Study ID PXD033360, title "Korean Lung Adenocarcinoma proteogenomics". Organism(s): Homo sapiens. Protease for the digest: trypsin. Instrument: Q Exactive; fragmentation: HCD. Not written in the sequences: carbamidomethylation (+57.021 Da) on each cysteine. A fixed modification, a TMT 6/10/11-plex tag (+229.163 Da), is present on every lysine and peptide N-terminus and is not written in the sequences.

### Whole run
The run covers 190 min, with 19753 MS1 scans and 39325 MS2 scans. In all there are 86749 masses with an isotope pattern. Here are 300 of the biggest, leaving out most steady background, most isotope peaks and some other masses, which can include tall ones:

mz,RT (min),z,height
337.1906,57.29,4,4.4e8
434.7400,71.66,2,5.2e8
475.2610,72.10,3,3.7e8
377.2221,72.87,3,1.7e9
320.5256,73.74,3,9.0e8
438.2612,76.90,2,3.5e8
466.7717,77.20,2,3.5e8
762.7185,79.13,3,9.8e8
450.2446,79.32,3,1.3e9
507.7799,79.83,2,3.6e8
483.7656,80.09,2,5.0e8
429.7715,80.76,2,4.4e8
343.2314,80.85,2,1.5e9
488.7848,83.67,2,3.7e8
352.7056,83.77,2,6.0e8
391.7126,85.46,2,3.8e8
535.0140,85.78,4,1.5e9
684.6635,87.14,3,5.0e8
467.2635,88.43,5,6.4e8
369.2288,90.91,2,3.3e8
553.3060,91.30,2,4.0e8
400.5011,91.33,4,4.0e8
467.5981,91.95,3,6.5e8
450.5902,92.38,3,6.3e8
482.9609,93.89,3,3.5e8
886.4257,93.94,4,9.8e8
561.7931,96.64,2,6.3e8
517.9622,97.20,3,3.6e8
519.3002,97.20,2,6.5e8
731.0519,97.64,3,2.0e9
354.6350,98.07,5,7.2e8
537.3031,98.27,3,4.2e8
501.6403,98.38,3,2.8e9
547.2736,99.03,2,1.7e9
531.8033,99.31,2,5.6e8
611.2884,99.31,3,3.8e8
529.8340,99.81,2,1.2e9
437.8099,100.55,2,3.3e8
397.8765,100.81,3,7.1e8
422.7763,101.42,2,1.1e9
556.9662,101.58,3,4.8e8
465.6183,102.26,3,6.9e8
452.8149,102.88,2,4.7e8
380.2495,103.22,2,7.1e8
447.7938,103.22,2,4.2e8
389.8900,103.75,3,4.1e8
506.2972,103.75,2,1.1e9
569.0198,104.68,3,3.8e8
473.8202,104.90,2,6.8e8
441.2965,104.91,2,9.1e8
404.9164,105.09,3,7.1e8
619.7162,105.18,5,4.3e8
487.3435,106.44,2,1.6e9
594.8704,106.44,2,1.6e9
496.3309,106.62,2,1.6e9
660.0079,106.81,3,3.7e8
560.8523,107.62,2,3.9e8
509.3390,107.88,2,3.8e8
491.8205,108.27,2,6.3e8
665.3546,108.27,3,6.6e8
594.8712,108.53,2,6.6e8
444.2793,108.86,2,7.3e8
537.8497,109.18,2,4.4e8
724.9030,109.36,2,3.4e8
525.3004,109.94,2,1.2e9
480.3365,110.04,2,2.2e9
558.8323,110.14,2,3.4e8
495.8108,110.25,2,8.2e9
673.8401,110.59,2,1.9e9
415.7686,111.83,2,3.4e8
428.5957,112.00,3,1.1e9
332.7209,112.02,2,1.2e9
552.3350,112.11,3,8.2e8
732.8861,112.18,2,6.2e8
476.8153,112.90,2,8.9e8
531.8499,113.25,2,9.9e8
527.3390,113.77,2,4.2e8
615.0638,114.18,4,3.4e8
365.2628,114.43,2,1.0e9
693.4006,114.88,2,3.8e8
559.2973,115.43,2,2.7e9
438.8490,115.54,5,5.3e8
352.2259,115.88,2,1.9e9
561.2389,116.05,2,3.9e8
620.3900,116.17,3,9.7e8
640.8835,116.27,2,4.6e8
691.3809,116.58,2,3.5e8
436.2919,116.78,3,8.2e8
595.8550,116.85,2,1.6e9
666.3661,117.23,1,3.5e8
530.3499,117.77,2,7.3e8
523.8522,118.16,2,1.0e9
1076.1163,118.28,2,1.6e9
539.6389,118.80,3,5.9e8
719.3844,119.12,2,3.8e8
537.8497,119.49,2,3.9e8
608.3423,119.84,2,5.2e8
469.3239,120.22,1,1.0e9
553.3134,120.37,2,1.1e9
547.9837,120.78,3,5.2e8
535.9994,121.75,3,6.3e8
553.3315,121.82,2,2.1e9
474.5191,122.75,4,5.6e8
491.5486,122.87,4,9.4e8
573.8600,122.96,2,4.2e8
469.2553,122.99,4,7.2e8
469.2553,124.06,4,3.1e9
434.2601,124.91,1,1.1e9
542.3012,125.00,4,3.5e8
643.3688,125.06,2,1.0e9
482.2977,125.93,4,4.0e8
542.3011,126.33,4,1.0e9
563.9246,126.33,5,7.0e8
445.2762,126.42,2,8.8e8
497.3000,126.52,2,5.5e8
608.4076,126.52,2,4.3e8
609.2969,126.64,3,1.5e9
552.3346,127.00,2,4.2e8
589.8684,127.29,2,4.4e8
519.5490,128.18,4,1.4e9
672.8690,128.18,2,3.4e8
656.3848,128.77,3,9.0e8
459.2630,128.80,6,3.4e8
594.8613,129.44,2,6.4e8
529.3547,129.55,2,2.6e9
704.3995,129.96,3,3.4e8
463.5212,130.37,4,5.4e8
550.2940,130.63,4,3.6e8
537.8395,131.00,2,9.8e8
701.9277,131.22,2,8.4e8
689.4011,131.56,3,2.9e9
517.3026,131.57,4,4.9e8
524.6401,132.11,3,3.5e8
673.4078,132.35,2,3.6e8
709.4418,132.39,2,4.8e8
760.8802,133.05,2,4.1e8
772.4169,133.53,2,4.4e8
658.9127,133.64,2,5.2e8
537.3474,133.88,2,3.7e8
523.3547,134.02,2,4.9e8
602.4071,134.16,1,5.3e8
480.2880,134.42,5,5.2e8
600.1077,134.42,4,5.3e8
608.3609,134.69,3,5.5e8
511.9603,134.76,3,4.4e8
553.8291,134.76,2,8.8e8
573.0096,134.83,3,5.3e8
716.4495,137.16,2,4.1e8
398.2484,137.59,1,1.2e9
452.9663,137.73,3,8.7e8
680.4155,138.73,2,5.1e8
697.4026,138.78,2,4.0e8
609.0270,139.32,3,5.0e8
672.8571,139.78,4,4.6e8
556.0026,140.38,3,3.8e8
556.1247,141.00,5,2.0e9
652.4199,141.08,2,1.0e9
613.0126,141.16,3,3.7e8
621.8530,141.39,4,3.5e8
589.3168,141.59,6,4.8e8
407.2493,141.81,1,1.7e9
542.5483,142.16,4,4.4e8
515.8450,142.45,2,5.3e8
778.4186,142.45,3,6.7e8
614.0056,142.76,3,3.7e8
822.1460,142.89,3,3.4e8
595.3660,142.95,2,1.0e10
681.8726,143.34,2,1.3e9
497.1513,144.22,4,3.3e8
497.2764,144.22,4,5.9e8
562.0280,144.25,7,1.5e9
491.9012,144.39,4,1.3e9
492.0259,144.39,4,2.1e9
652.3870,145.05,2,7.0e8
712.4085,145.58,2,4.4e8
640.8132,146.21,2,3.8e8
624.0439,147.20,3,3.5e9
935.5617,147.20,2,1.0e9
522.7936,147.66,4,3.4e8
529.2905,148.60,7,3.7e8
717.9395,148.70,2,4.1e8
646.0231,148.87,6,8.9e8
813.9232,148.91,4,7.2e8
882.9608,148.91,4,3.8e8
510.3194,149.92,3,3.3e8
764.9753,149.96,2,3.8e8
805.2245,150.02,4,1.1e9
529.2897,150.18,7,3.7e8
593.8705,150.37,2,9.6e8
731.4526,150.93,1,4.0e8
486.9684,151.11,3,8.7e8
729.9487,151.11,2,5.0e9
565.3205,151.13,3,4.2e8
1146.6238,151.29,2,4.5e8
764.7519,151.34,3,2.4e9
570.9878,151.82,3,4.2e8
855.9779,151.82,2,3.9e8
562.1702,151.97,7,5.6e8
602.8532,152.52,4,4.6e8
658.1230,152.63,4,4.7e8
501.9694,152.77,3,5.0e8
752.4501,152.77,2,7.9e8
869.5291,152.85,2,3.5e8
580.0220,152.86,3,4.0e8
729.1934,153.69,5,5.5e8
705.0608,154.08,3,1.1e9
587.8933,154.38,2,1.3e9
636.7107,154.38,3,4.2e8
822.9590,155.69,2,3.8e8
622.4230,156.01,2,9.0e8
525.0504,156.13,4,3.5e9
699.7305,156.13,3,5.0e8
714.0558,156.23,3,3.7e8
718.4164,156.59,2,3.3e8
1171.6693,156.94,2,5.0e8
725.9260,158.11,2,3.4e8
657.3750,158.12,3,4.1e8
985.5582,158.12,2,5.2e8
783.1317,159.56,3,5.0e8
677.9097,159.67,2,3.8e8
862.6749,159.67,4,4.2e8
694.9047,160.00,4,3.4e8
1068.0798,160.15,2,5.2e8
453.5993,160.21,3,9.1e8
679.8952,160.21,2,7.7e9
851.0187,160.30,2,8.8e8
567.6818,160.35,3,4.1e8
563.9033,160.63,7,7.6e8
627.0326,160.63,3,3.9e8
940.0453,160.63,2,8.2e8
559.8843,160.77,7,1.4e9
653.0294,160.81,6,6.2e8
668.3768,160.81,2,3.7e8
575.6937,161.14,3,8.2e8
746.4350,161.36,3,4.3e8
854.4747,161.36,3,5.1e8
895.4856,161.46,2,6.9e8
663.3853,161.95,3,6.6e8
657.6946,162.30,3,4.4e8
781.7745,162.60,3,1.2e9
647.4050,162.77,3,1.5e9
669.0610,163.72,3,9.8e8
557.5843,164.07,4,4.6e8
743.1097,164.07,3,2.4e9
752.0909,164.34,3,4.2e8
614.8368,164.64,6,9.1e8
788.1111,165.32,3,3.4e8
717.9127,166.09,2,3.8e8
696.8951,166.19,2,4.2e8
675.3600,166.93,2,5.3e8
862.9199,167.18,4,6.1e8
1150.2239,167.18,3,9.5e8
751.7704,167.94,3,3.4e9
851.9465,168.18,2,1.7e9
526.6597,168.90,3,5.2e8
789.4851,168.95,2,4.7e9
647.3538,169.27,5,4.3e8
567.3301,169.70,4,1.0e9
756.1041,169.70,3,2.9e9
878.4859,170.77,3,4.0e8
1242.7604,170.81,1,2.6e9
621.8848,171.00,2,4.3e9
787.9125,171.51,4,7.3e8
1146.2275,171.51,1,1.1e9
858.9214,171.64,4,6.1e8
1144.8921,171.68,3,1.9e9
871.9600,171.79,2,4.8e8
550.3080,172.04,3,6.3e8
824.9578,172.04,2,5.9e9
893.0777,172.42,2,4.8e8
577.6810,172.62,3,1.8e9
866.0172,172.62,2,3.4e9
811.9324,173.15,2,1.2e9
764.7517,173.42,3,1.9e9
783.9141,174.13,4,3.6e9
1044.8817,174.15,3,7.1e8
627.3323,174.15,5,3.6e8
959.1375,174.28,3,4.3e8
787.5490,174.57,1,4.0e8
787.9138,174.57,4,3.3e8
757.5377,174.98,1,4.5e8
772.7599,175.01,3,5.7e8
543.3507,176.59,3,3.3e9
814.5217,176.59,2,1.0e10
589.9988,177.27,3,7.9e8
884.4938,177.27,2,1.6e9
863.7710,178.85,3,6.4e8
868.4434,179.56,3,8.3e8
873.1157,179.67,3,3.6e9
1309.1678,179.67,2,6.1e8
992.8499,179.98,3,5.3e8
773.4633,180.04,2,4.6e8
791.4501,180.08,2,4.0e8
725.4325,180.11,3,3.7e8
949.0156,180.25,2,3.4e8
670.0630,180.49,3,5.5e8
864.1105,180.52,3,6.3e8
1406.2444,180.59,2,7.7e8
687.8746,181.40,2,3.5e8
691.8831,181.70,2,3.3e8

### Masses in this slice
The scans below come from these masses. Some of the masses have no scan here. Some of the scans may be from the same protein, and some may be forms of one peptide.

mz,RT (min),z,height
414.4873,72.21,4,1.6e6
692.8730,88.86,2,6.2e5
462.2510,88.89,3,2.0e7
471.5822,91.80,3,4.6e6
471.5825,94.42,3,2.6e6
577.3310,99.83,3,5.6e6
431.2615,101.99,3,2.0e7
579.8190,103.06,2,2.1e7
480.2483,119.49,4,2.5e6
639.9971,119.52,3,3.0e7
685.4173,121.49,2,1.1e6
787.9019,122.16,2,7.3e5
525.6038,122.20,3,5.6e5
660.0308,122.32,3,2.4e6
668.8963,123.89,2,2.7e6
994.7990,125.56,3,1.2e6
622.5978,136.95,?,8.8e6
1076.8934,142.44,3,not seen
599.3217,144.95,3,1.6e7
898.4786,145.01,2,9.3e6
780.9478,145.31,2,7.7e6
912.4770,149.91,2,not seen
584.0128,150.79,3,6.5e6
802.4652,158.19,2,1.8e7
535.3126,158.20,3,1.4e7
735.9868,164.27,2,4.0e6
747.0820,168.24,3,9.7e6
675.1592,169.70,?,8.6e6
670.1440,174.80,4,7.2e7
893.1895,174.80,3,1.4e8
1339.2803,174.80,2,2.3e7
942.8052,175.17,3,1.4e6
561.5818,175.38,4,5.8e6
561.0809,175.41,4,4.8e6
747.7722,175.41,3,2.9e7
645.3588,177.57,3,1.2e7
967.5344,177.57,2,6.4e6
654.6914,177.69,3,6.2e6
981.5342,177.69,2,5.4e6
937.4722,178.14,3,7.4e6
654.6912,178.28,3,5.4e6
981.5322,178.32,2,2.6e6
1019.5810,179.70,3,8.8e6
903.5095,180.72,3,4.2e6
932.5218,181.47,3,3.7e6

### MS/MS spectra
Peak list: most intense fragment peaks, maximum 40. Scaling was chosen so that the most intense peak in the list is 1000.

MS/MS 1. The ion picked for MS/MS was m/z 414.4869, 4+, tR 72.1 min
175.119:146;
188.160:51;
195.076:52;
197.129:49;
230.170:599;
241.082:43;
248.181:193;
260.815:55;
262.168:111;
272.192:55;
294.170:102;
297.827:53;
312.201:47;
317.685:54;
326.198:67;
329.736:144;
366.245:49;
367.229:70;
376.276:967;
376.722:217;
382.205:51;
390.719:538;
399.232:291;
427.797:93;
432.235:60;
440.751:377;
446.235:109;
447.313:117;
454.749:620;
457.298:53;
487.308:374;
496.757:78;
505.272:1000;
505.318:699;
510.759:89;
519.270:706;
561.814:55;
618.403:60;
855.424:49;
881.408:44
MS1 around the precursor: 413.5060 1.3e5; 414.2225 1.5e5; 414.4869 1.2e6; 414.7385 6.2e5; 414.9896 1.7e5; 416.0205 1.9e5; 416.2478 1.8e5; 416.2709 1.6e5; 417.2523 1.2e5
Fragment assignments:
mz,ion
376.28,y1
505.32,y2
618.40,y3
367.23,b1
262.17,b2^2
326.20,b3^2
390.72,b4^2
260.82,b4^3
454.75,b5^2
519.27,b6^2
487.31,y2-H2O
317.69,b3-NH3^2
382.21,b4-NH3^2
446.24,b5-NH3^2
510.76,b6-NH3^2
230.17,tag ion
Shortlist:
1. HRQEQELEK (0.99)

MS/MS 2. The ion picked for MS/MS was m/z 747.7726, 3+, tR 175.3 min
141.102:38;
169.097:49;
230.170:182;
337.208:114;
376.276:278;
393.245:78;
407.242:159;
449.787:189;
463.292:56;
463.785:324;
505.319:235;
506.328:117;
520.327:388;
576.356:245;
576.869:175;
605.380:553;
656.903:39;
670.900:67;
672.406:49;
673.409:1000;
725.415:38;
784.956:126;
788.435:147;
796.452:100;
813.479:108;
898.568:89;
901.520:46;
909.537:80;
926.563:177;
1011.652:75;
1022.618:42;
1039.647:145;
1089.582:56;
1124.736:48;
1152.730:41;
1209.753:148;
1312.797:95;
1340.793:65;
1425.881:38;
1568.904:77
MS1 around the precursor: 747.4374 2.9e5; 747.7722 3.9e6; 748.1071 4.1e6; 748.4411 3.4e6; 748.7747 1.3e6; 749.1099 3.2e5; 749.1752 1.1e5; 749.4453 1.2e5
Fragment assignments:
mz,ion
376.28,y1
505.32,y2
576.36,y3
673.41,y4
337.21,y4^2
788.44,y5
901.52,y6
1089.58,y8
813.48,b5
407.24,b5^2
926.56,b6
463.79,b6^2
1039.65,b7
520.33,b7^2
1152.73,b8
576.87,b8^2
1209.75,b9
605.38,b9^2
1340.79,b10
670.90,b10^2
1568.90,b12
784.96,b12^2
725.42,b4-NH3
796.45,b5-NH3
909.54,b6-NH3
1022.62,b7-NH3
898.57,a6
1011.65,a7
1124.74,a8
1312.80,a10
141.10,internal PA-CO
169.10,internal PA
230.17,tag ion
Shortlist:
1. NRELAILLGMLDPAEK (0.99)

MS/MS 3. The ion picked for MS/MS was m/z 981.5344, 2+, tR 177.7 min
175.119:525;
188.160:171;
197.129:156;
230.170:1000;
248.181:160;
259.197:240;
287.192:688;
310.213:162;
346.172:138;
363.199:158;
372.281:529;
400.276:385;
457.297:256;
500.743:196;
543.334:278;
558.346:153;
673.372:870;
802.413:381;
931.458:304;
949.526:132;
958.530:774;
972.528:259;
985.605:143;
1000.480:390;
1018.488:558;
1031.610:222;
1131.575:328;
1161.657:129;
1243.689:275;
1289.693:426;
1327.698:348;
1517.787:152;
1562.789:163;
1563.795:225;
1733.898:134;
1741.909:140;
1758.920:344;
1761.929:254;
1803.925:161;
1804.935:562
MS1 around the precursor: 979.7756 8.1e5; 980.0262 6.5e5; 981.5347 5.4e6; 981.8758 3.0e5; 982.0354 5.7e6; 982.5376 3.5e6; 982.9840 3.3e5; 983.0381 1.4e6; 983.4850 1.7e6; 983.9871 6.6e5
Fragment assignments:
mz,ion
175.12,y1
363.20,y3
1031.61,y9
1289.69,y11
1562.79,y14
287.19,b1
400.28,b2
457.30,b3
558.35,b4
673.37,b5
802.41,b6
931.46,b7
1018.49,b8
1131.58,b9
346.17,y3-NH3
1000.48,b8-H2O
259.20,a1
372.28,a2
972.53,parent-H2O^2
230.17,tag ion
1563.80,y14 isotope
Shortlist:
1. GLGTDEESILT[Formyl]LLTSR (0.75)

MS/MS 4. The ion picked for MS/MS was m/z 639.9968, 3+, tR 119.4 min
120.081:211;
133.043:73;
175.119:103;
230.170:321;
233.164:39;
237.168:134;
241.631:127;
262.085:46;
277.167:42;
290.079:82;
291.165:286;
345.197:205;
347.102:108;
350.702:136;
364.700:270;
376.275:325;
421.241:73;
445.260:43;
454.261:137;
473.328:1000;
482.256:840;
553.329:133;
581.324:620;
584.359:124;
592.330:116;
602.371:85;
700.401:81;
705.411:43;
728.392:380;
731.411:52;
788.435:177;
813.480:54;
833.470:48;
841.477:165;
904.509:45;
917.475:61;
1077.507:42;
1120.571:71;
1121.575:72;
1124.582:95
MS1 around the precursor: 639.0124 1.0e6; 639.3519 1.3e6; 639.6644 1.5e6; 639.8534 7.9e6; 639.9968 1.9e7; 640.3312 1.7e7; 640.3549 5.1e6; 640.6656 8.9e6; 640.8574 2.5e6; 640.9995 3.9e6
Fragment assignments:
mz,ion
376.28,y1
473.33,y2
237.17,y2^2
602.37,y3
731.41,y4
788.44,y5
917.48,y6
1077.51,y7
345.20,b1
482.26,b2
241.63,b2^2
581.32,b3
291.17,b3^2
728.39,b4
364.70,b4^2
841.48,b5
421.24,b5^2
584.36,y3-H2O
454.26,a2
553.33,a3
700.40,a4
813.48,a5
262.09,internal CE-CO
290.08,internal CE
347.10,internal CEG
120.08,immonium F
133.04,immonium C(cam)
230.17,tag ion
Shortlist:
1. DHVFLCEGEEPK (0.99)

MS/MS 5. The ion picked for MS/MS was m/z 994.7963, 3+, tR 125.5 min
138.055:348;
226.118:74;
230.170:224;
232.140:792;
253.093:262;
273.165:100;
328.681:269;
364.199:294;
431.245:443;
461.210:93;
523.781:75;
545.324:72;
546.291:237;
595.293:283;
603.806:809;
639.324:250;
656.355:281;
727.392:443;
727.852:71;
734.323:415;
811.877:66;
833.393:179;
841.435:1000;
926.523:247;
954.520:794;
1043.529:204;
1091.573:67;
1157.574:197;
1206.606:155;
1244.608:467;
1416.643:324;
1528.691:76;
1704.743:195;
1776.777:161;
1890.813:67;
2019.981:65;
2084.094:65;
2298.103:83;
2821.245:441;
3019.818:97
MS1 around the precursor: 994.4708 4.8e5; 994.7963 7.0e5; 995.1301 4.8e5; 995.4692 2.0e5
Fragment assignments:
mz,ion
232.14,y2
461.21,y4
734.32,y6
833.39,y7
1043.53,y9
1157.57,y11
1244.61,y12
1416.64,y14
1704.74,y16
1890.81,y18
431.25,b3
656.36,b5
727.39,b6
841.44,b7
954.52,b8
1091.57,b9
546.29,b9^2
1206.61,b10
603.81,b10^2
639.32,b11^2
811.88,b14^2
595.29,b10-NH3^2
926.52,a8
226.12,internal PQ
253.09,internal HD
230.17,tag ion
Shortlist:
1. SGGPQANLHDACQGDSGGPLVCLNDGR via the M+1 peak (0.99)

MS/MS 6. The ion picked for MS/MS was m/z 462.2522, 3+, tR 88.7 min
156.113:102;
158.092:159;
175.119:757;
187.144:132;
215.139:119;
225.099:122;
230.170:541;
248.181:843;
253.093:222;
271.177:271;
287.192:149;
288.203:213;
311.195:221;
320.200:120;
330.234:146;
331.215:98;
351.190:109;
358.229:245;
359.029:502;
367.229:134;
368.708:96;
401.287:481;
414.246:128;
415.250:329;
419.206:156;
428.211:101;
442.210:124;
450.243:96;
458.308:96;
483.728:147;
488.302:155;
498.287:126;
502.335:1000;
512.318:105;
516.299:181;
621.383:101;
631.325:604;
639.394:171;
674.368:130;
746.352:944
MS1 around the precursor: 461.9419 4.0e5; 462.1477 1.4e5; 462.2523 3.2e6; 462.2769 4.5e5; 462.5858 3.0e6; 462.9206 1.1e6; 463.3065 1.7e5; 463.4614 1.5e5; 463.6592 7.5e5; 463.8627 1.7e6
Fragment assignments:
mz,ion
175.12,y1
288.20,y2
401.29,y3
502.34,y4
639.39,y5
320.20,y5^2
287.19,b1
358.23,b2
415.25,b3
516.30,b4
631.33,b5
746.35,b6
442.21,b7^2
158.09,y1-NH3
271.18,y2-NH3
621.38,y5-H2O
311.20,y5-H2O^2
368.71,y6-H2O^2
498.29,b4-H2O
483.73,b8-H2O^2
330.23,a2
488.30,a4
187.14,internal TL-CO
215.14,internal TL
225.10,internal DH-CO
253.09,internal DH
230.17,tag ion
Shortlist:
1. GAGTDDHTLIR (0.99)

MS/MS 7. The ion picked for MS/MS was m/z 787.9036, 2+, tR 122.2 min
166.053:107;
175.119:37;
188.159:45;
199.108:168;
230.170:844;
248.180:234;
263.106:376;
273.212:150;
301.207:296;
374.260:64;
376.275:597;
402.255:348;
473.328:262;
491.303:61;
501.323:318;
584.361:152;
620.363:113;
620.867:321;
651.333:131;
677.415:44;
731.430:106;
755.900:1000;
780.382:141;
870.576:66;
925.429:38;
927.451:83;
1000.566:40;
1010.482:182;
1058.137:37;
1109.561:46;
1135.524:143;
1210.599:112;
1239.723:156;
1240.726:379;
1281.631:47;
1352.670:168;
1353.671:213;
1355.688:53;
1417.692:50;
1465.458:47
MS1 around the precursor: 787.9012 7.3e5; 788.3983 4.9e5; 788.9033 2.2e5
Fragment assignments:
mz,ion
376.28,y1
491.30,y2
651.33,y3
780.38,y4
927.45,y5
301.21,b1
402.26,b2
501.32,b3
1010.48,y6-CH4SO
1210.60,y8-CH4SO
584.36,b4-CH4SO
731.43,b5-CH4SO
1135.52,b8-CH4SO
273.21,a1
374.26,a2
473.33,a3
755.90,parent-CH4SO^2
230.17,tag ion
Shortlist:
1. ATVM[Oxidation]FECDK (0.99)

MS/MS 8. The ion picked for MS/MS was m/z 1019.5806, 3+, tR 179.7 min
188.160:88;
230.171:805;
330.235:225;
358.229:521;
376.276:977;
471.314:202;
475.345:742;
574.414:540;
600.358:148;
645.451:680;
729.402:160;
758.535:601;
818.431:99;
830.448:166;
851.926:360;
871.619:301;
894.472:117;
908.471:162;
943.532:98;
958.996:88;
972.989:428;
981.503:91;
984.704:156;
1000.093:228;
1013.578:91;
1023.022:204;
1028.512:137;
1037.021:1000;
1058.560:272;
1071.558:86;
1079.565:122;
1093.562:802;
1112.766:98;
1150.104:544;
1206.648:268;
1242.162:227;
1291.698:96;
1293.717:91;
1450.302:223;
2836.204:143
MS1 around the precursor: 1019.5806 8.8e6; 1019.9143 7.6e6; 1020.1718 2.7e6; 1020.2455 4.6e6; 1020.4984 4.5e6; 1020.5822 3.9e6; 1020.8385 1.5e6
Fragment assignments:
mz,ion
376.28,y1
475.35,y2
574.41,y3
645.45,y4
758.54,y5
871.62,y6
984.70,y7
1112.77,y8
1000.09,y16^2
1293.72,y21^2
358.23,b1
471.31,b2
600.36,b3
729.40,b4
830.45,b5
943.53,b6
1058.56,b7
851.93,b13^2
908.47,b14^2
972.99,b15^2
1037.02,b16^2
1093.56,b17^2
1150.10,b18^2
1206.65,b19^2
1242.16,b20^2
1291.70,b21^2
1028.51,b16-NH3^2
330.24,a1
1013.58,parent-H2O^3
230.17,tag ion
Shortlist:
1. QIEETIDRETSGNLEQLLLAVVK (0.99)

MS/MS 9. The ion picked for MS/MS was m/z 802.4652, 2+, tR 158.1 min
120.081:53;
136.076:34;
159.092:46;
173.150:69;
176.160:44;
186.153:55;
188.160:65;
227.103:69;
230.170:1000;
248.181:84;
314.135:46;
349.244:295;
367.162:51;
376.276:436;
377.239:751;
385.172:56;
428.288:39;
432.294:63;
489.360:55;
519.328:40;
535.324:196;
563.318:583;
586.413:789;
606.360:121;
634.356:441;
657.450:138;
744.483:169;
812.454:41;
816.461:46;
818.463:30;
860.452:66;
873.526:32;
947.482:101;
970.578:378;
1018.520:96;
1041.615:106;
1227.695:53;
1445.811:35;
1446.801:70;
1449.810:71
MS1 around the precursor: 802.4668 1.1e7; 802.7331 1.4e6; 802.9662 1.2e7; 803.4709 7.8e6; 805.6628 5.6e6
Fragment assignments:
mz,ion
376.28,y1
489.36,y2
586.41,y3
657.45,y4
744.48,y5
873.53,y6
970.58,y7
1041.62,y8
1227.70,y9
377.24,b1
563.32,b2
634.36,b3
860.45,b5
947.48,b6
1018.52,b7
349.24,a1
535.32,a2
606.36,a3
227.10,internal PE
314.14,internal PES
385.17,internal APES
120.08,immonium F
159.09,immonium W
230.17,tag ion
Shortlist:
1. FWAPESAPLK (0.99)

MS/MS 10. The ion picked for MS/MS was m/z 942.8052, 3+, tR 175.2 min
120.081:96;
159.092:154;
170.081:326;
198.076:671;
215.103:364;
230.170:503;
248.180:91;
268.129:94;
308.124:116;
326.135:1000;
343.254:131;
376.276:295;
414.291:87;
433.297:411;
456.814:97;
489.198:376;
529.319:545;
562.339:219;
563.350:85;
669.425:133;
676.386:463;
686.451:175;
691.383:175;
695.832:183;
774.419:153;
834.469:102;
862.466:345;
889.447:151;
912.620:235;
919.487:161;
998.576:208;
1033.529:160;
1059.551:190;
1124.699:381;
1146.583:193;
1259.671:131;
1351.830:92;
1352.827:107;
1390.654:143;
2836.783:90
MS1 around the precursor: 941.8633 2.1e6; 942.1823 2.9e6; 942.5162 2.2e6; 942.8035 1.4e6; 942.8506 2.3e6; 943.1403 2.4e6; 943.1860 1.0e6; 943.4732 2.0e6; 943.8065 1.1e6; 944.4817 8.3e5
Fragment assignments:
mz,ion
376.28,y1
433.30,y2
562.34,y3
691.38,y4
343.25,b1
414.29,b2
529.32,b3
676.39,b4
862.47,b5
919.49,b6
1033.53,b7
1390.65,b10
774.42,y5-CH4SO
889.45,y6-CH4SO
1059.55,y8-CH4SO
1146.58,y9-CH4SO
1259.67,y10-CH4SO
834.47,a5
120.08,immonium F
159.09,immonium W
230.17,tag ion
Shortlist:
1. LADFWGNNNEILSGLDM[Oxidation]EEGK (0.99)

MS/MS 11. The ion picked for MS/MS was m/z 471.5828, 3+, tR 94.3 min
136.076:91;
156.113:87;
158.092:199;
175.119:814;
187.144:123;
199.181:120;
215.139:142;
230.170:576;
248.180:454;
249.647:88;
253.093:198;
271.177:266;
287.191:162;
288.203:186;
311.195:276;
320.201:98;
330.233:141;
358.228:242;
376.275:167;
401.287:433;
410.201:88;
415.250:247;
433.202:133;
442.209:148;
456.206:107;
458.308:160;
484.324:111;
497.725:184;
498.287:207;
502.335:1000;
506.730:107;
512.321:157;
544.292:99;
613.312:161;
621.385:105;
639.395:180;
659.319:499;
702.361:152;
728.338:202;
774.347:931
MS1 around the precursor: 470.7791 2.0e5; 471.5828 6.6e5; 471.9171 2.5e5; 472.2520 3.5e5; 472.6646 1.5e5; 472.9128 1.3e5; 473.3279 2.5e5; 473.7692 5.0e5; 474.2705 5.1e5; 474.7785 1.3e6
Against scan 6, this peptide measures about 27.99 Da heavier. Recurring here: that scan's b2, b3, y1, y2, y3, y4, y5 and y5^2. Shifted by that mass, divided by the ion's charge: that scan's b4 to 544.29, b5 to 659.32, b6 to 774.35, b7^2 to 456.21.
Fragment assignments:
mz,ion
175.12,y1
288.20,y2
401.29,y3
502.34,y4
639.40,y5
320.20,y5^2
287.19,b1
358.23,b2
415.25,b3
544.29,b4
659.32,b5
774.35,b6
456.21,b7^2
506.73,b8^2
158.09,y1-NH3
271.18,y2-NH3
484.32,y4-H2O
621.39,y5-H2O
311.20,y5-H2O^2
497.73,b8-H2O^2
330.23,a2
187.14,internal TL-CO
215.14,internal TL
253.09,internal DH
230.17,tag ion
Shortlist:
1. GAGT[Formyl]DDHTLIR (0.90)

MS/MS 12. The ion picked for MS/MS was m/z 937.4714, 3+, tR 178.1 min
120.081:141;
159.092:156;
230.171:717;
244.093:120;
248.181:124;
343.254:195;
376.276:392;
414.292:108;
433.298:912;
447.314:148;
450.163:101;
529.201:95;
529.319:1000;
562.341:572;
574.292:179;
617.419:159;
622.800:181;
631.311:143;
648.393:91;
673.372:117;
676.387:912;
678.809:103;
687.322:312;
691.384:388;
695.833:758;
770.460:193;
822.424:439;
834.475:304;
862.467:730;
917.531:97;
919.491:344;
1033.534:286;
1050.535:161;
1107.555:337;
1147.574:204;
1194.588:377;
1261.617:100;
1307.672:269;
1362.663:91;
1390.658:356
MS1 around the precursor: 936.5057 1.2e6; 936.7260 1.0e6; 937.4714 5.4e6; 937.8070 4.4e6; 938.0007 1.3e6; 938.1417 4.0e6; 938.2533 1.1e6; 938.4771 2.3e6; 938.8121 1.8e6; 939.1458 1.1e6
Against scan 10, the neutral mass is about 16.00 Da lighter. Shared peaks include that scan's b5, b6, b7, b10, y1, y2, y3 and y4.
Fragment assignments:
mz,ion
376.28,y1
433.30,y2
562.34,y3
691.38,y4
822.42,y5
1050.54,y7
1107.56,y8
1194.59,y9
1307.67,y10
343.25,b1
414.29,b2
529.32,b3
676.39,b4
862.47,b5
919.49,b6
1033.53,b7
1147.57,b8
1261.62,b9
1390.66,b10
673.37,y4-H2O
648.39,a4
834.48,a5
1362.66,a10
244.09,internal NE
120.08,immonium F
159.09,immonium W
230.17,tag ion
Shortlist:
1. LADFWGNNNEILSGLDMEEGK (0.99)

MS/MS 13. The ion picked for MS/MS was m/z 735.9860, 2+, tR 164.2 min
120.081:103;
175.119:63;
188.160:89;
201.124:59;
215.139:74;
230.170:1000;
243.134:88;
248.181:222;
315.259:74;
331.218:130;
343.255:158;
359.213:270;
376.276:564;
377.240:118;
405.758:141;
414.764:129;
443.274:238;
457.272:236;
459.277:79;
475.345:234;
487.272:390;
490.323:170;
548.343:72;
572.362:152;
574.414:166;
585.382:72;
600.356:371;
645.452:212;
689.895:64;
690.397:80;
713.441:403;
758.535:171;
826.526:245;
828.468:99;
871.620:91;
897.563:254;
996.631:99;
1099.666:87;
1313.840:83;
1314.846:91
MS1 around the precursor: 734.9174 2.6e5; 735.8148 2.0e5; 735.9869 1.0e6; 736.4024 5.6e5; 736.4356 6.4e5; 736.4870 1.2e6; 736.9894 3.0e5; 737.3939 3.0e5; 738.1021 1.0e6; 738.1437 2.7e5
Relative to scan 8, this peptide measures about 1585.76 Da lighter. The peaks in common include scan 8's y1, y2, y3, y4, y5 and y6.
Fragment assignments:
mz,ion
376.28,y1
475.35,y2
574.41,y3
645.45,y4
758.54,y5
871.62,y6
359.21,b1
487.27,b2
600.36,b3
713.44,b4
826.53,b5
897.56,b6
996.63,b7
331.22,a1
459.28,a2
572.36,a3
230.17,tag ion
Shortlist:
1. EQLLLAVVK (0.99)

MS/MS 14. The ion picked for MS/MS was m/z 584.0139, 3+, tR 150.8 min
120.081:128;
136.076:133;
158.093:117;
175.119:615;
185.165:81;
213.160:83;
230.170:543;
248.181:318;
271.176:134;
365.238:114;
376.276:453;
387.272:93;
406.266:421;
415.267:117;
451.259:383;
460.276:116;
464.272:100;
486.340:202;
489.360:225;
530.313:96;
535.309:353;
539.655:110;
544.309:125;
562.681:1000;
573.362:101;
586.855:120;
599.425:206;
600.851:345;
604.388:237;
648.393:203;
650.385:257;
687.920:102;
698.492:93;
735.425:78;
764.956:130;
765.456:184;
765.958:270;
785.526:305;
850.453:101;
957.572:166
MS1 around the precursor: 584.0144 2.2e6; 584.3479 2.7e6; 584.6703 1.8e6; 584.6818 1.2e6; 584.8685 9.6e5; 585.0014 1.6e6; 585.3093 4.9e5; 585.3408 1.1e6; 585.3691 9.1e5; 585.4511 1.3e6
Fragment assignments:
mz,ion
175.12,y1
387.27,y3
486.34,y4
599.43,y5
698.49,y6
785.53,y7
957.57,y9
158.09,y1-NH3
271.18,y2-NH3
460.28,b2-CH4SO
573.36,b3-CH4SO
562.68,parent-CH4SO^3
120.08,immonium F
230.17,tag ion
Shortlist:
1. M[Oxidation]FLRGDSVIVVLR (0.99)
Probable second peptide in the scan: YAALSDQGLDIK/3 at m/z 584.67, with y1 376.28, b2 464.27, y2 489.36, b3 535.31, y3 604.39, b4 648.39, b5 735.43, b6 850.45

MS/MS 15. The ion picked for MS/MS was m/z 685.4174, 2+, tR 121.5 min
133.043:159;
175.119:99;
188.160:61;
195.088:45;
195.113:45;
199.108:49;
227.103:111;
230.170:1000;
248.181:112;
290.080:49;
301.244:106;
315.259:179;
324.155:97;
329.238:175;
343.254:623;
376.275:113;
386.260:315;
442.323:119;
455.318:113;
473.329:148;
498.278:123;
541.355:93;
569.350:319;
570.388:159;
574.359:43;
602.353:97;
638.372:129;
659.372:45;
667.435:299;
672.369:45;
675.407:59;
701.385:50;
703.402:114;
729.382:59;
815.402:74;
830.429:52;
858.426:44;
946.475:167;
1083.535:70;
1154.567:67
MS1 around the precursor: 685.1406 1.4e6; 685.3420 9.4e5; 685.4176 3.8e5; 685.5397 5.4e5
Fragment assignments:
mz,ion
376.28,y1
473.33,y2
667.44,y4
329.24,b1
442.32,b2
602.35,b3
703.40,b4
455.32,y2-H2O
301.24,a1
574.36,a3
675.41,a4
133.04,immonium C(cam)
230.17,tag ion
Shortlist:
1. VLCTPPPK (0.99)

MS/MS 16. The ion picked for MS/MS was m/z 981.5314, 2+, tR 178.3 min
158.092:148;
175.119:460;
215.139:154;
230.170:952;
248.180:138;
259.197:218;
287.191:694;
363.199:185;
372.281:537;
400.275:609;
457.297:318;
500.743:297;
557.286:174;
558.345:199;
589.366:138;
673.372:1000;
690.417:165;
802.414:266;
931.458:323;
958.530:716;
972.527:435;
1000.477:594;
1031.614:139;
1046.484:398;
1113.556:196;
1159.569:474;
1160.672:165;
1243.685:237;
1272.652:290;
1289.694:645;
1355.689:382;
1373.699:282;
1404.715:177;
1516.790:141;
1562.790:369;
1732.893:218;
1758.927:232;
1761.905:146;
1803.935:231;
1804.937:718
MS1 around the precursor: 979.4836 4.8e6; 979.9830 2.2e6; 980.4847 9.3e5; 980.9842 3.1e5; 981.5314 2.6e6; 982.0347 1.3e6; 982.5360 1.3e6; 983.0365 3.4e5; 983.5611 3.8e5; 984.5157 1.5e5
Fragment assignments:
mz,ion
175.12,y1
363.20,y3
589.37,y5
690.42,y6
1031.61,y9
1289.69,y11
1404.72,y12
1562.79,y14
287.19,b1
400.28,b2
457.30,b3
558.35,b4
673.37,b5
802.41,b6
931.46,b7
1046.48,b8
1159.57,b9
1272.65,b10
1373.70,b11
158.09,y1-NH3
1355.69,b11-H2O
259.20,a1
372.28,a2
972.53,parent-H2O^2
215.14,internal LT
230.17,tag ion
Shortlist:
1. GLGTDEES[Formyl]ILTLLTSR (0.90)

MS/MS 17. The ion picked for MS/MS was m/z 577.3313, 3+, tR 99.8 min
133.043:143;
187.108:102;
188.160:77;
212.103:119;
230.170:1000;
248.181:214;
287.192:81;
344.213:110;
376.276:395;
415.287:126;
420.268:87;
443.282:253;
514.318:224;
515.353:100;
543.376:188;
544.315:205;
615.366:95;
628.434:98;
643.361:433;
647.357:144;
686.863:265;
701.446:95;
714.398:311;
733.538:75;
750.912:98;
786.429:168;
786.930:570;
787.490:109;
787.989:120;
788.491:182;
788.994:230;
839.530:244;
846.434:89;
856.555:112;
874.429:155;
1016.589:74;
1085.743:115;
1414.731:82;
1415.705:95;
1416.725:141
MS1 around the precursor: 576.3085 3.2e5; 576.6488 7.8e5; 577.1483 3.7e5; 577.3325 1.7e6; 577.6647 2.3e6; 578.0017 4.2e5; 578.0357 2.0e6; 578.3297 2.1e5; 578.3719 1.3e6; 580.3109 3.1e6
Fragment assignments:
mz,ion
376.28,y1
856.56,y5
1016.59,y6
544.32,y7^2
287.19,b1
344.21,b2
443.28,b3
514.32,b4
643.36,b5
714.40,b6
874.43,b7
515.35,y2-NH3
628.43,y3-NH3
839.53,y5-NH3
420.27,y5-NH3^2
415.29,a3
615.37,a5
846.43,a7
133.04,immonium C(cam)
230.17,tag ion
Shortlist:
1. GGVAEACPNIRK (0.99)

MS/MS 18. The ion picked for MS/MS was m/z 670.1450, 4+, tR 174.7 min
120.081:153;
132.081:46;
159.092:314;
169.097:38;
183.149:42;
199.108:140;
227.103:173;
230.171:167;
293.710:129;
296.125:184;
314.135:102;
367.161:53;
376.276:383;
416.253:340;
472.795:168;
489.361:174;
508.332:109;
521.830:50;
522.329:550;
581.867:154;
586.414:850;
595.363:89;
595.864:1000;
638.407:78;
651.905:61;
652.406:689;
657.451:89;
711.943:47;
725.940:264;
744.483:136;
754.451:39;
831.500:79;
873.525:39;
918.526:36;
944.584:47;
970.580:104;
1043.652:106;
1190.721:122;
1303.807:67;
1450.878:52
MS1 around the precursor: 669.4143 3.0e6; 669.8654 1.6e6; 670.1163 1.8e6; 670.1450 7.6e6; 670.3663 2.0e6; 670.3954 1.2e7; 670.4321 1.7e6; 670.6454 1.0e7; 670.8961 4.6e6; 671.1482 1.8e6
Against scan 9, the neutral mass is about 1073.64 Da heavier. The peaks in common include that scan's y1, y2, y3, y4, y5, y6 and y7. Moved by the same mass: scan 9's b1 to 1450.88 (b8 here).
Fragment assignments:
mz,ion
376.28,y1
489.36,y2
586.41,y3
293.71,y3^2
657.45,y4
744.48,y5
873.53,y6
970.58,y7
831.50,b3
416.25,b3^2
944.58,b4
472.80,b4^2
1043.65,b5
522.33,b5^2
1190.72,b6
595.86,b6^2
1303.81,b7
652.41,b7^2
1450.88,b8
725.94,b8^2
169.10,internal AP
199.11,internal PE-CO
227.10,internal PE
296.13,internal PES-H2O
314.14,internal PES
120.08,immonium F
159.09,immonium W
230.17,tag ion
Shortlist:
1. KEDLVFIFWAPESAPLK (0.99)

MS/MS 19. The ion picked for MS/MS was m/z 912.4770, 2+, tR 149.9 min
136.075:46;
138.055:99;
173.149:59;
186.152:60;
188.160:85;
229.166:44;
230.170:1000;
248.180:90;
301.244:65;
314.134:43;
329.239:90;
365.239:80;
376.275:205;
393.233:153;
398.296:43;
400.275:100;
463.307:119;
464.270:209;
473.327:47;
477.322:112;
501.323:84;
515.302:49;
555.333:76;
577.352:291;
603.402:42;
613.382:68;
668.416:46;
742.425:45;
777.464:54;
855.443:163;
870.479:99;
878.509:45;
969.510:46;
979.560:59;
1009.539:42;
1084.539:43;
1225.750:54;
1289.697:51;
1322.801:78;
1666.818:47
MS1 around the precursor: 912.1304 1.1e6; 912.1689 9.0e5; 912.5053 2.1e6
Fragment assignments:
mz,ion
376.28,y1
477.32,y2
969.51,y6
1084.54,y7
393.23,b1
464.27,b2
577.35,b3
855.44,b5
365.24,a1
136.08,immonium Y
230.17,tag ion
Shortlist:
1. YALYDAT[Formyl]YETK (0.65)

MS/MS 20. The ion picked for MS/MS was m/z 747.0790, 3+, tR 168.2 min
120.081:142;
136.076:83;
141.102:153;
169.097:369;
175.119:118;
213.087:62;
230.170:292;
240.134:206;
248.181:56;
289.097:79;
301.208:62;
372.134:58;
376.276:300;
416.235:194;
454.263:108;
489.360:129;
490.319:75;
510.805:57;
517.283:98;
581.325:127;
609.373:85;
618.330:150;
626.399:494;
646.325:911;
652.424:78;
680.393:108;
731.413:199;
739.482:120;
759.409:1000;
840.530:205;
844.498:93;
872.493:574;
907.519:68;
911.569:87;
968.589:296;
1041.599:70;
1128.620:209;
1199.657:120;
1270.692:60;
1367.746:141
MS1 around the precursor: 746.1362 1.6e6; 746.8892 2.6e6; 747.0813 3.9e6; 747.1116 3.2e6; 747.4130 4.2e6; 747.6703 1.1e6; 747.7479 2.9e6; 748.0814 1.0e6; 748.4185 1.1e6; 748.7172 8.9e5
Fragment assignments:
mz,ion
175.12,y1
626.40,y6
739.48,y7
840.53,y8
911.57,y9
968.59,y10
1128.62,y11
1199.66,y12
1270.69,y13
1367.75,y14
301.21,b1
416.24,b2
517.28,b3
646.33,b4
759.41,b5
872.49,b6
609.37,y6-NH3
618.33,a4
731.41,a5
844.50,a6
141.10,internal PA-CO
169.10,internal PA
240.13,internal PAA
289.10,internal ACG
230.17,tag ion
Shortlist:
1. ADTELIPAACGATLPALGLR (0.99)

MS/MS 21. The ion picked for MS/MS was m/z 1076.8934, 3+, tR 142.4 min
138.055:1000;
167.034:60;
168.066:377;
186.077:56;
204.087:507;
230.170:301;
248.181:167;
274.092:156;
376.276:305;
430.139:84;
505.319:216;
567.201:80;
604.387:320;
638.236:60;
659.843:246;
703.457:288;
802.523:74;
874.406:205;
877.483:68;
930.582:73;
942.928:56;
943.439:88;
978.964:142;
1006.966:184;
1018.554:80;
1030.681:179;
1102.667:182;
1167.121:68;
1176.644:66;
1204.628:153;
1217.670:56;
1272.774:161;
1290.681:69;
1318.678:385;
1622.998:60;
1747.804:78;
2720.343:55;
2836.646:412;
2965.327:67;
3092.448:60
Fragment assignments:
mz,ion
376.28,y1
505.32,y2
604.39,y3
703.46,y4
802.52,y5
930.58,y6
1102.67,y8
1272.77,y10
1018.55,b7
1204.63,b8
1318.68,b9
659.84,b9^2
1747.80,b13
874.41,b13^2
1006.97,b16^2
1176.64,a8
1290.68,a9
430.14,internal PGCD
567.20,internal PGCDH
638.24,internal PGCDHA
230.17,tag ion
Shortlist:
1. MRGETTLWNPGCDHAGIATQVVVEK via the M+1 peak (0.99)

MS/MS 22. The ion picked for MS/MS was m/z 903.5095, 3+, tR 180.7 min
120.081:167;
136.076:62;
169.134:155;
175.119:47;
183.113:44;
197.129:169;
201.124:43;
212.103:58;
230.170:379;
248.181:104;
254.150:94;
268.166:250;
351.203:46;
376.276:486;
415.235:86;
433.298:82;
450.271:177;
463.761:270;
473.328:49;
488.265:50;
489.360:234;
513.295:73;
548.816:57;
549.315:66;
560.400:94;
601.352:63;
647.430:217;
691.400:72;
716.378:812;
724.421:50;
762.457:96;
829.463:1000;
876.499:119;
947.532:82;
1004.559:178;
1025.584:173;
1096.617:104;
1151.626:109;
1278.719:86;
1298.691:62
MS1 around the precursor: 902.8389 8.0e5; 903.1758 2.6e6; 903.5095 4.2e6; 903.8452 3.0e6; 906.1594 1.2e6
Fragment assignments:
mz,ion
376.28,y1
489.36,y2
560.40,y3
647.43,y4
762.46,y5
876.50,y6
947.53,y7
1004.56,y8
1151.63,y9
1298.69,y10
488.27,b3
601.35,b4
716.38,b5
829.46,b6
1025.58,b8
1096.62,b9
1278.72,b11-H2O
169.13,internal PV-CO
183.11,internal SL-H2O
197.13,internal PV
201.12,internal SL
268.17,internal PVA
120.08,immonium F
230.17,tag ion
Shortlist:
1. GNSLDIPVAVTIFFGANDSALK via the M+1 peak (0.99)

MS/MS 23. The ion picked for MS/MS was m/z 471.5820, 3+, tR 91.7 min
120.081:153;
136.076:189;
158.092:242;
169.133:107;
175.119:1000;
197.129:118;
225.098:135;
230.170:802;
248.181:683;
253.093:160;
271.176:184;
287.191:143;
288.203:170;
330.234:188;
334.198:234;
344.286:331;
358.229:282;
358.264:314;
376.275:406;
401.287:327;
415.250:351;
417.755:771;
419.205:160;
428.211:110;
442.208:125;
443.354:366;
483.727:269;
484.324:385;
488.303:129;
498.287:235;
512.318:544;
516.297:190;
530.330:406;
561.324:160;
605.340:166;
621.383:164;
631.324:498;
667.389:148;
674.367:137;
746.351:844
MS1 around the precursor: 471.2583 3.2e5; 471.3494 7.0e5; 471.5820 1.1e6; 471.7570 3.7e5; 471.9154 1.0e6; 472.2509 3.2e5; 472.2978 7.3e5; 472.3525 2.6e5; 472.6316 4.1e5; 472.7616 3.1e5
Same precursor as scan 11, but 3 min earlier. A modification may sit on another residue here, which would move the fragments between the two sites. The peaks in common include that scan's b1, b2, b3, y1, y2 and y3.
Fragment assignments:
mz,ion
175.12,y1
288.20,y2
401.29,y3
530.33,y4
667.39,y5
334.20,y5^2
287.19,b1
358.23,b2
415.25,b3
516.30,b4
631.32,b5
746.35,b6
442.21,b7^2
158.09,y1-NH3
271.18,y2-NH3
512.32,y4-H2O
498.29,b4-H2O
330.23,a2
488.30,a4
225.10,internal DH-CO
253.09,internal DH
230.17,tag ion
Shortlist:
1. GAGTDDHT[Formyl]LIR (0.90)

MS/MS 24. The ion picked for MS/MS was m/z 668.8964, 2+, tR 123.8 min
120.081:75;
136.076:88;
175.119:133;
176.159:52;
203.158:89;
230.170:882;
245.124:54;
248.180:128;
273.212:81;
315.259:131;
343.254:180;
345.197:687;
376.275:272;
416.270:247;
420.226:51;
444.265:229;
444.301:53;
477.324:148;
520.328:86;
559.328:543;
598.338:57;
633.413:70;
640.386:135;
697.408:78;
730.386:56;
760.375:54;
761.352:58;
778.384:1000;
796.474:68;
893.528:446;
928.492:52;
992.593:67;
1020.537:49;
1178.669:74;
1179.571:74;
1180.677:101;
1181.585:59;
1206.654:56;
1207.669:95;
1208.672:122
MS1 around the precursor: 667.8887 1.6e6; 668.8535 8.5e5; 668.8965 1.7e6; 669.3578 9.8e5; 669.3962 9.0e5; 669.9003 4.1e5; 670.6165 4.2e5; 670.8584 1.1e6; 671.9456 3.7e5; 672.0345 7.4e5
Fragment assignments:
mz,ion
376.28,y1
477.32,y2
640.39,y3
796.47,y5
893.53,y6
992.59,y7
345.20,b1
444.27,b2
598.34,b4
697.41,b5
416.27,a2
136.08,immonium Y
230.17,tag ion
Shortlist:
1. DVPGVYTK (0.99)

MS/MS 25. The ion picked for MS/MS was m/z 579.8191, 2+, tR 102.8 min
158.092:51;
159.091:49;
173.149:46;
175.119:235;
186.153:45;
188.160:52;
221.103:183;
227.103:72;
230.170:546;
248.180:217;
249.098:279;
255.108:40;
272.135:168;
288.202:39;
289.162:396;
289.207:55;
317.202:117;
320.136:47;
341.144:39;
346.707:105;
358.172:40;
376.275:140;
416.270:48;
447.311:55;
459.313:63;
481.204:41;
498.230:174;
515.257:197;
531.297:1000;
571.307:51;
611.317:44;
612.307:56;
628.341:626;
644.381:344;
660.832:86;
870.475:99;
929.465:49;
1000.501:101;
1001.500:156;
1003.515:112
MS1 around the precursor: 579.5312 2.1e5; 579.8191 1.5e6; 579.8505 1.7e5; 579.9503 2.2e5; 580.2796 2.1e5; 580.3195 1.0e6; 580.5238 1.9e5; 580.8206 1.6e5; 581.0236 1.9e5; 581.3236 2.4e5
Fragment assignments:
mz,ion
175.12,y1
289.16,y2
515.26,y4
628.34,y5
317.20,b1
416.27,b2
531.30,b3
644.38,b4
870.48,b6
158.09,y1-NH3
272.14,y2-NH3
498.23,y4-NH3
611.32,y5-NH3
289.21,a1
571.31,parent-NH3^2
227.10,internal PE
341.14,internal PEN
230.17,tag ion
Shortlist:
1. SVDIPENR (0.99)

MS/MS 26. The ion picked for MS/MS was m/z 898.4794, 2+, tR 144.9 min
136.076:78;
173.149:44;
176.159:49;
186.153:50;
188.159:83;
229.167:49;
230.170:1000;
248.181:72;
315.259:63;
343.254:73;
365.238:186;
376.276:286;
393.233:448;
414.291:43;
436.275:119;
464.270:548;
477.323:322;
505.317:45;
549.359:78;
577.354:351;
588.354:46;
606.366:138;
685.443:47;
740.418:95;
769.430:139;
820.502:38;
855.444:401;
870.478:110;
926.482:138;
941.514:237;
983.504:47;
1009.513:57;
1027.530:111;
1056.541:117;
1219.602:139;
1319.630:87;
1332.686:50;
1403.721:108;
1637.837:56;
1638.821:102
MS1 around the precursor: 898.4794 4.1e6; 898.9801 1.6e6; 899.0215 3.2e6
Fragment assignments:
mz,ion
376.28,y1
477.32,y2
606.37,y3
769.43,y4
870.48,y5
941.51,y6
1056.54,y7
1219.60,y8
1332.69,y9
1403.72,y10
393.23,b1
464.27,b2
577.35,b3
740.42,b4
855.44,b5
926.48,b6
1027.53,b7
1319.63,b9
588.35,y3-H2O
1009.51,b7-H2O
365.24,a1
436.28,a2
549.36,a3
136.08,immonium Y
230.17,tag ion
Shortlist:
1. YALYDATYETK (0.99)

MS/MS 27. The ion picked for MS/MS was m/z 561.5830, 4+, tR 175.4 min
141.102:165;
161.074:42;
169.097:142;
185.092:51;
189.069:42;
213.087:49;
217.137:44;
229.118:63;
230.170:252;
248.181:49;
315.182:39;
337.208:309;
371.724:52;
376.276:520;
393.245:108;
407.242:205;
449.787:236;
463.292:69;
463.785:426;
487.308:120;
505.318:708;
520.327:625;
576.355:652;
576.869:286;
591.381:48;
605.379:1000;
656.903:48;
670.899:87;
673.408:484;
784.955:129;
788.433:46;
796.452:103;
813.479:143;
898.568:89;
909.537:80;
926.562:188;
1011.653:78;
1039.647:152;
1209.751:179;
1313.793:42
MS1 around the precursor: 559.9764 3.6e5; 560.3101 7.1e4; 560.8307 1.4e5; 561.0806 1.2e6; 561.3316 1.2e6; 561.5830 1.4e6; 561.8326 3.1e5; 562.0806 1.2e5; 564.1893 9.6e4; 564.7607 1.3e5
Fragment assignments:
mz,ion
376.28,y1
505.32,y2
576.36,y3
673.41,y4
337.21,y4^2
788.43,y5
315.18,b3^2
371.72,b4^2
813.48,b5
407.24,b5^2
926.56,b6
463.79,b6^2
1039.65,b7
520.33,b7^2
576.87,b8^2
1209.75,b9
605.38,b9^2
670.90,b10^2
784.96,b12^2
487.31,y2-H2O
796.45,b5-NH3
909.54,b6-NH3
898.57,a6
1011.65,a7
141.10,internal PA-CO
161.07,internal GM-CO
169.10,internal PA
185.09,internal DP-CO
189.07,internal GM
213.09,internal DP
229.12,internal LD
230.17,tag ion
Shortlist:
1. NRELAILLGMLDPAEK via the M+2 peak (0.99)

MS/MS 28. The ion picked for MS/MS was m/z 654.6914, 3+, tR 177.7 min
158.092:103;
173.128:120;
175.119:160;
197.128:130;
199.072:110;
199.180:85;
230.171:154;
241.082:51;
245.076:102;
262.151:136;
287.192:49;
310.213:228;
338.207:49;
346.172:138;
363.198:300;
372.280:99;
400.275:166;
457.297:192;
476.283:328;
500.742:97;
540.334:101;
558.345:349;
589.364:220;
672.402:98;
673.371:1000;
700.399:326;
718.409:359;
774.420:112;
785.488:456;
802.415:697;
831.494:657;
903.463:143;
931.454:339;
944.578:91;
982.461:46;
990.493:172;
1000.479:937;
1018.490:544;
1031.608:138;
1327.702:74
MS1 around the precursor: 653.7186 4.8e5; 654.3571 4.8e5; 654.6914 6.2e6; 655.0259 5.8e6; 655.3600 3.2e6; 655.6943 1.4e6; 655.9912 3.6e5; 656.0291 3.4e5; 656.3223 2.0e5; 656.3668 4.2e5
Same neutral mass as scan 16, in a different charge state. A modification may sit on another residue here, which would move the fragments between the two sites. Recurring here: scan 16's b4, b5, b6, b7, y1, y3, y5 and y9.
Fragment assignments:
mz,ion
175.12,y1
262.15,y2
363.20,y3
476.28,y4
589.36,y5
718.41,y6
831.49,y7
944.58,y8
1031.61,y9
287.19,b1
400.28,b2
457.30,b3
558.35,b4
673.37,b5
802.42,b6
931.45,b7
1018.49,b8
158.09,y1-NH3
346.17,y3-NH3
700.40,y6-H2O
540.33,b4-H2O
1000.48,b8-H2O
372.28,a2
774.42,a6
903.46,a7
990.49,a8
245.08,internal DE
230.17,tag ion
Shortlist:
1. GLGTDEESILT[Formyl]LLTSR (0.90)

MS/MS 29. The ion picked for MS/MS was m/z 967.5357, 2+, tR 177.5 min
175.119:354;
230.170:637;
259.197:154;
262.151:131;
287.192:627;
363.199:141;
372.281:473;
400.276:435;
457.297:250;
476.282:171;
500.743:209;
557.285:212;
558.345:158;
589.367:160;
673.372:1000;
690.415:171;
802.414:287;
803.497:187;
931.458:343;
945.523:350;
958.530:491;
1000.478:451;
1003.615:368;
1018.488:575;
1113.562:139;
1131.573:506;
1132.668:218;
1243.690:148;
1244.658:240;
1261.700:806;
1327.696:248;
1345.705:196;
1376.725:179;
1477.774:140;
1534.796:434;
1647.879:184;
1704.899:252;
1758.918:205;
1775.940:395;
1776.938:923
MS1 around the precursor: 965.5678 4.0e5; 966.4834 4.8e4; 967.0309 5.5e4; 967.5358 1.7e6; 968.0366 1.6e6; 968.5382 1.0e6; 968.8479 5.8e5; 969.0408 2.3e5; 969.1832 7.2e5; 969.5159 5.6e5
Compared with scan 16, this peptide measures about 27.99 Da lighter. Shared peaks include scan 16's b4, b5, b6, b7, y1, y3, y5 and y6. Shifted by that mass: scan 16's b8 to 1018.49, b9 to 1131.57, b10 to 1244.66, b11 to 1345.71, y9 to 1003.62.
Fragment assignments:
mz,ion
175.12,y1
262.15,y2
363.20,y3
476.28,y4
589.37,y5
690.42,y6
803.50,y7
1003.62,y9
1261.70,y11
1376.73,y12
1477.77,y13
1534.80,y14
1647.88,y15
287.19,b1
400.28,b2
457.30,b3
558.35,b4
673.37,b5
802.41,b6
931.46,b7
1018.49,b8
1131.57,b9
1244.66,b10
1345.71,b11
1243.69,y11-H2O
1000.48,b8-H2O
1113.56,b9-H2O
1327.70,b11-H2O
259.20,a1
372.28,a2
958.53,parent-H2O^2
230.17,tag ion
Shortlist:
1. GLGTDEESILTLLTSR (0.99)

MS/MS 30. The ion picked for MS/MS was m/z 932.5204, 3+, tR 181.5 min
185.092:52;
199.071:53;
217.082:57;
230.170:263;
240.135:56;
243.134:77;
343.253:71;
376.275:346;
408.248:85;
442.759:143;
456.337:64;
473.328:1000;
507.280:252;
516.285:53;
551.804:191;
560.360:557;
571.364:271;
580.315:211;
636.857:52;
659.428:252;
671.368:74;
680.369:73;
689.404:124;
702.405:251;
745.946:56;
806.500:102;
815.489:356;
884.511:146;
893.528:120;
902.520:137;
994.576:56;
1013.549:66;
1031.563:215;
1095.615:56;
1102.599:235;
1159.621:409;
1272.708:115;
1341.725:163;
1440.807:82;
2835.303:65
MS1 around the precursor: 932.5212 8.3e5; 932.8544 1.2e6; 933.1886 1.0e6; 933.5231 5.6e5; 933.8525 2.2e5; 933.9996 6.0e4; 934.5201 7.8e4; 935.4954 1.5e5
Fragment assignments:
mz,ion
376.28,y1
473.33,y2
560.36,y3
659.43,y4
806.50,y5
893.53,y6
994.58,y7
1095.62,y8
343.25,b1
456.34,b2
571.36,b3
702.41,b4
815.49,b5
902.52,b6
1031.56,b7
1102.60,b8
1159.62,b9
1272.71,b10
884.51,b6-H2O
1013.55,b7-H2O
1341.73,b11-H2O
1440.81,b12-H2O
185.09,internal SP
199.07,internal SE-H2O
217.08,internal SE
243.13,internal IE
230.17,tag ion
Shortlist:
1. LIDMLSEAGLSVIETTSFVSPK (0.99)

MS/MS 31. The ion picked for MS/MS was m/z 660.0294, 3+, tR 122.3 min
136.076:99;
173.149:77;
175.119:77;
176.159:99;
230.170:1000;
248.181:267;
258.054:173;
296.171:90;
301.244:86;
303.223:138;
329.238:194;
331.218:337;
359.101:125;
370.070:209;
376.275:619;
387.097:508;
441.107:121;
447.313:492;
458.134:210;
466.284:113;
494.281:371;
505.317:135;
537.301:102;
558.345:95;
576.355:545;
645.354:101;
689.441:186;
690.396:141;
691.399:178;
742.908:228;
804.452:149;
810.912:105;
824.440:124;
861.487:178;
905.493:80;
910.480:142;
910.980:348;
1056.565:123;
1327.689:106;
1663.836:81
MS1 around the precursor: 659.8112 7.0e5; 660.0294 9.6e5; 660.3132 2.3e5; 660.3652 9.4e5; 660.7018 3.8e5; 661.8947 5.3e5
Fragment assignments:
mz,ion
376.28,y1
505.32,y2
691.40,y3
537.30,y6^2
742.91,y10^2
824.44,y11^2
331.22,b1
494.28,b2
690.40,b4
804.45,b5
905.49,b6
1056.57,y6-NH3
303.22,a1
466.28,a2
136.08,immonium Y
230.17,tag ion
Shortlist:
1. TYPVNTPERWEK (0.99)

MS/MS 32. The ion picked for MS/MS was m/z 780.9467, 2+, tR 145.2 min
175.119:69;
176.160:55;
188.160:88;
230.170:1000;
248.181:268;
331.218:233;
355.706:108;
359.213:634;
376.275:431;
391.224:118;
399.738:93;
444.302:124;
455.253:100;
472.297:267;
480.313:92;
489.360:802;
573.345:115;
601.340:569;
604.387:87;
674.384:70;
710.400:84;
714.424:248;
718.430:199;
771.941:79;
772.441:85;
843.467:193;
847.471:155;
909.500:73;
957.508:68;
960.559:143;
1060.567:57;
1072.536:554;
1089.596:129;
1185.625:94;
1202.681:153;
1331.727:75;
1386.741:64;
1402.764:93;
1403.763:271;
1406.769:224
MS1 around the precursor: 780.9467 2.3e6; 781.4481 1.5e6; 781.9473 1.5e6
Fragment assignments:
mz,ion
376.28,y1
489.36,y2
604.39,y3
718.43,y4
847.47,y5
960.56,y6
1089.60,y7
1202.68,y8
359.21,b1
472.30,b2
601.34,b3
714.42,b4
843.47,b5
957.51,b6
1072.54,b7
1185.63,b8
331.22,a1
444.30,a2
573.35,a3
771.94,parent-H2O^2
772.44,parent-NH3^2
230.17,tag ion
Shortlist:
1. EIELENDLK (0.99)

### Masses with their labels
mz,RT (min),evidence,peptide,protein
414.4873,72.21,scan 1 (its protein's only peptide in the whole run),HRQEQELEK,HDAC4 (rests on one peptide)
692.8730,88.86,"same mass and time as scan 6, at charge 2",GAGTDDHTLIR,ANXA5
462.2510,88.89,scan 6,GAGTDDHTLIR,ANXA5
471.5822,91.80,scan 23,GAGTDDHT[Formyl]LIR,ANXA5
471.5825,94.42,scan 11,GAGT[Formyl]DDHTLIR,ANXA5
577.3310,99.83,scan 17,GGVAEACPNIRK,TBCE
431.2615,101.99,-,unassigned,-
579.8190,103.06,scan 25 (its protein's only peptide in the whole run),SVDIPENR,IAH1 (rests on one peptide)
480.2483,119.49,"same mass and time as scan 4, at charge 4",DHVFLCEGEEPK,JPT2
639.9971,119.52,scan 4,DHVFLCEGEEPK,JPT2
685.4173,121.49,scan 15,VLCTPPPK,CD46
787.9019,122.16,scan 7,ATVM[Oxidation]FECDK,CD46
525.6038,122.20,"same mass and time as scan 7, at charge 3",ATVM[Oxidation]FECDK,CD46
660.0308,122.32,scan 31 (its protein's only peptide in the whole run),TYPVNTPERWEK,DNAJC2 (rests on one peptide)
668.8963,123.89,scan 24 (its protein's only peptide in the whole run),DVPGVYTK,PLAT (rests on one peptide)
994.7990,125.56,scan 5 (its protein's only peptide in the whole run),SGGPQANLHDACQGDSGGPLVCLNDGR via the M+1 peak,PLAT (rests on one peptide)
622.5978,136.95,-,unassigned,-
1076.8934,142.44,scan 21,MRGETTLWNPGCDHAGIATQVVVEK via the M+1 peak,VARS1
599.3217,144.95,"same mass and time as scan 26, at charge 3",YALYDATYETK,CFL1 (or a close relative)
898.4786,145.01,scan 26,YALYDATYETK,CFL1 (or a close relative)
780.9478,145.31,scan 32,EIELENDLK,TBCE
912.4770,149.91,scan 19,YALYDAT[Formyl]YETK (uncertain),"CFL1 (or a close relative), if the peptide is right"
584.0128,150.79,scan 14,M[Oxidation]FLRGDSVIVVLR,SNRPD2
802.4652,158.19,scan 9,FWAPESAPLK,CFL1 (or a close relative)
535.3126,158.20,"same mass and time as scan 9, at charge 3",FWAPESAPLK,CFL1 (or a close relative)
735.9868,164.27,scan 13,EQLLLAVVK,ANXA5
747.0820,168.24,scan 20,ADTELIPAACGATLPALGLR,VARS1
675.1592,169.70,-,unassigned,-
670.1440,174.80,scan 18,KEDLVFIFWAPESAPLK,CFL1 (or a close relative)
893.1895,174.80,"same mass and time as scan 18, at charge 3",KEDLVFIFWAPESAPLK,CFL1 (or a close relative)
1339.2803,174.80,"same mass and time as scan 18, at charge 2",KEDLVFIFWAPESAPLK,CFL1 (or a close relative)
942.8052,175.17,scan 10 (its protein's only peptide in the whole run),LADFWGNNNEILSGLDM[Oxidation]EEGK,TANGO2 (rests on one peptide)
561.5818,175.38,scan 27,NRELAILLGMLDPAEK via the M+2 peak,PRDX6
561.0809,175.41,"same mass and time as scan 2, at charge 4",NRELAILLGMLDPAEK,PRDX6
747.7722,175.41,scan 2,NRELAILLGMLDPAEK,PRDX6
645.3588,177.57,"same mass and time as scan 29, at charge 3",GLGTDEESILTLLTSR,ANXA5
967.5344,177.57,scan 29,GLGTDEESILTLLTSR,ANXA5
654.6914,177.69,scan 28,GLGTDEESILT[Formyl]LLTSR,ANXA5
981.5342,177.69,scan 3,GLGTDEESILT[Formyl]LLTSR (uncertain),"ANXA5, if the peptide is right"
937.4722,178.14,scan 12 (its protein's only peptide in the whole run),LADFWGNNNEILSGLDMEEGK,TANGO2 (rests on one peptide)
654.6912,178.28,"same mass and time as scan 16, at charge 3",GLGTDEES[Formyl]ILTLLTSR,ANXA5
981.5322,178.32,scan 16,GLGTDEES[Formyl]ILTLLTSR,ANXA5
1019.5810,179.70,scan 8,QIEETIDRETSGNLEQLLLAVVK,ANXA5
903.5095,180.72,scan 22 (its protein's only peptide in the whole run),GNSLDIPVAVTIFFGANDSALK via the M+1 peak,IAH1 (rests on one peptide)
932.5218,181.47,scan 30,LIDMLSEAGLSVIETTSFVSPK,HMGCL

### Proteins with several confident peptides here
- Scans 5 and 24: 2 peptides of Tissue-type plasminogen activator (PLAT, P00750). These scans cover residues 498-524 and 541-548 of its 562 residues.
- Scans 6, 8, 11, 13, 16, 23, 28 and 29: 4 peptides of Annexin A5 (ANXA5, P08758). These scans cover residues 30-45, 220-242 and 261-271 of its 320 residues. Scan 3 may belong here too.
- Scans 7 and 15: 2 peptides of Membrane cofactor protein (CD46, P15529). These scans cover residues 160-167 and 250-258 of its 392 residues.
- Scans 9, 18 and 26: 3 peptides of Cofilin-1 (CFL1, P23528). These scans cover residues 82-92 and 96-112 of its 166 residues. Each could also come from a close relative. Scan 19 may belong here too.
- Scans 17 and 32: 2 peptides of Tubulin-specific chaperone E (TBCE, Q15813). These scans cover residues 146-157 and 502-510 of its 527 residues.
- Scans 20 and 21: 2 peptides of Valine--tRNA ligase (VARS1, P26640). These scans cover residues 103-122 and 370-394 of its 1264 residues.
- Scans 22 and 25: 2 peptides of Isoamyl acetate-hydrolyzing esterase 1 homolog (IAH1, Q2TAA2). These scans cover residues 73-94 and 120-127 of its 248 residues.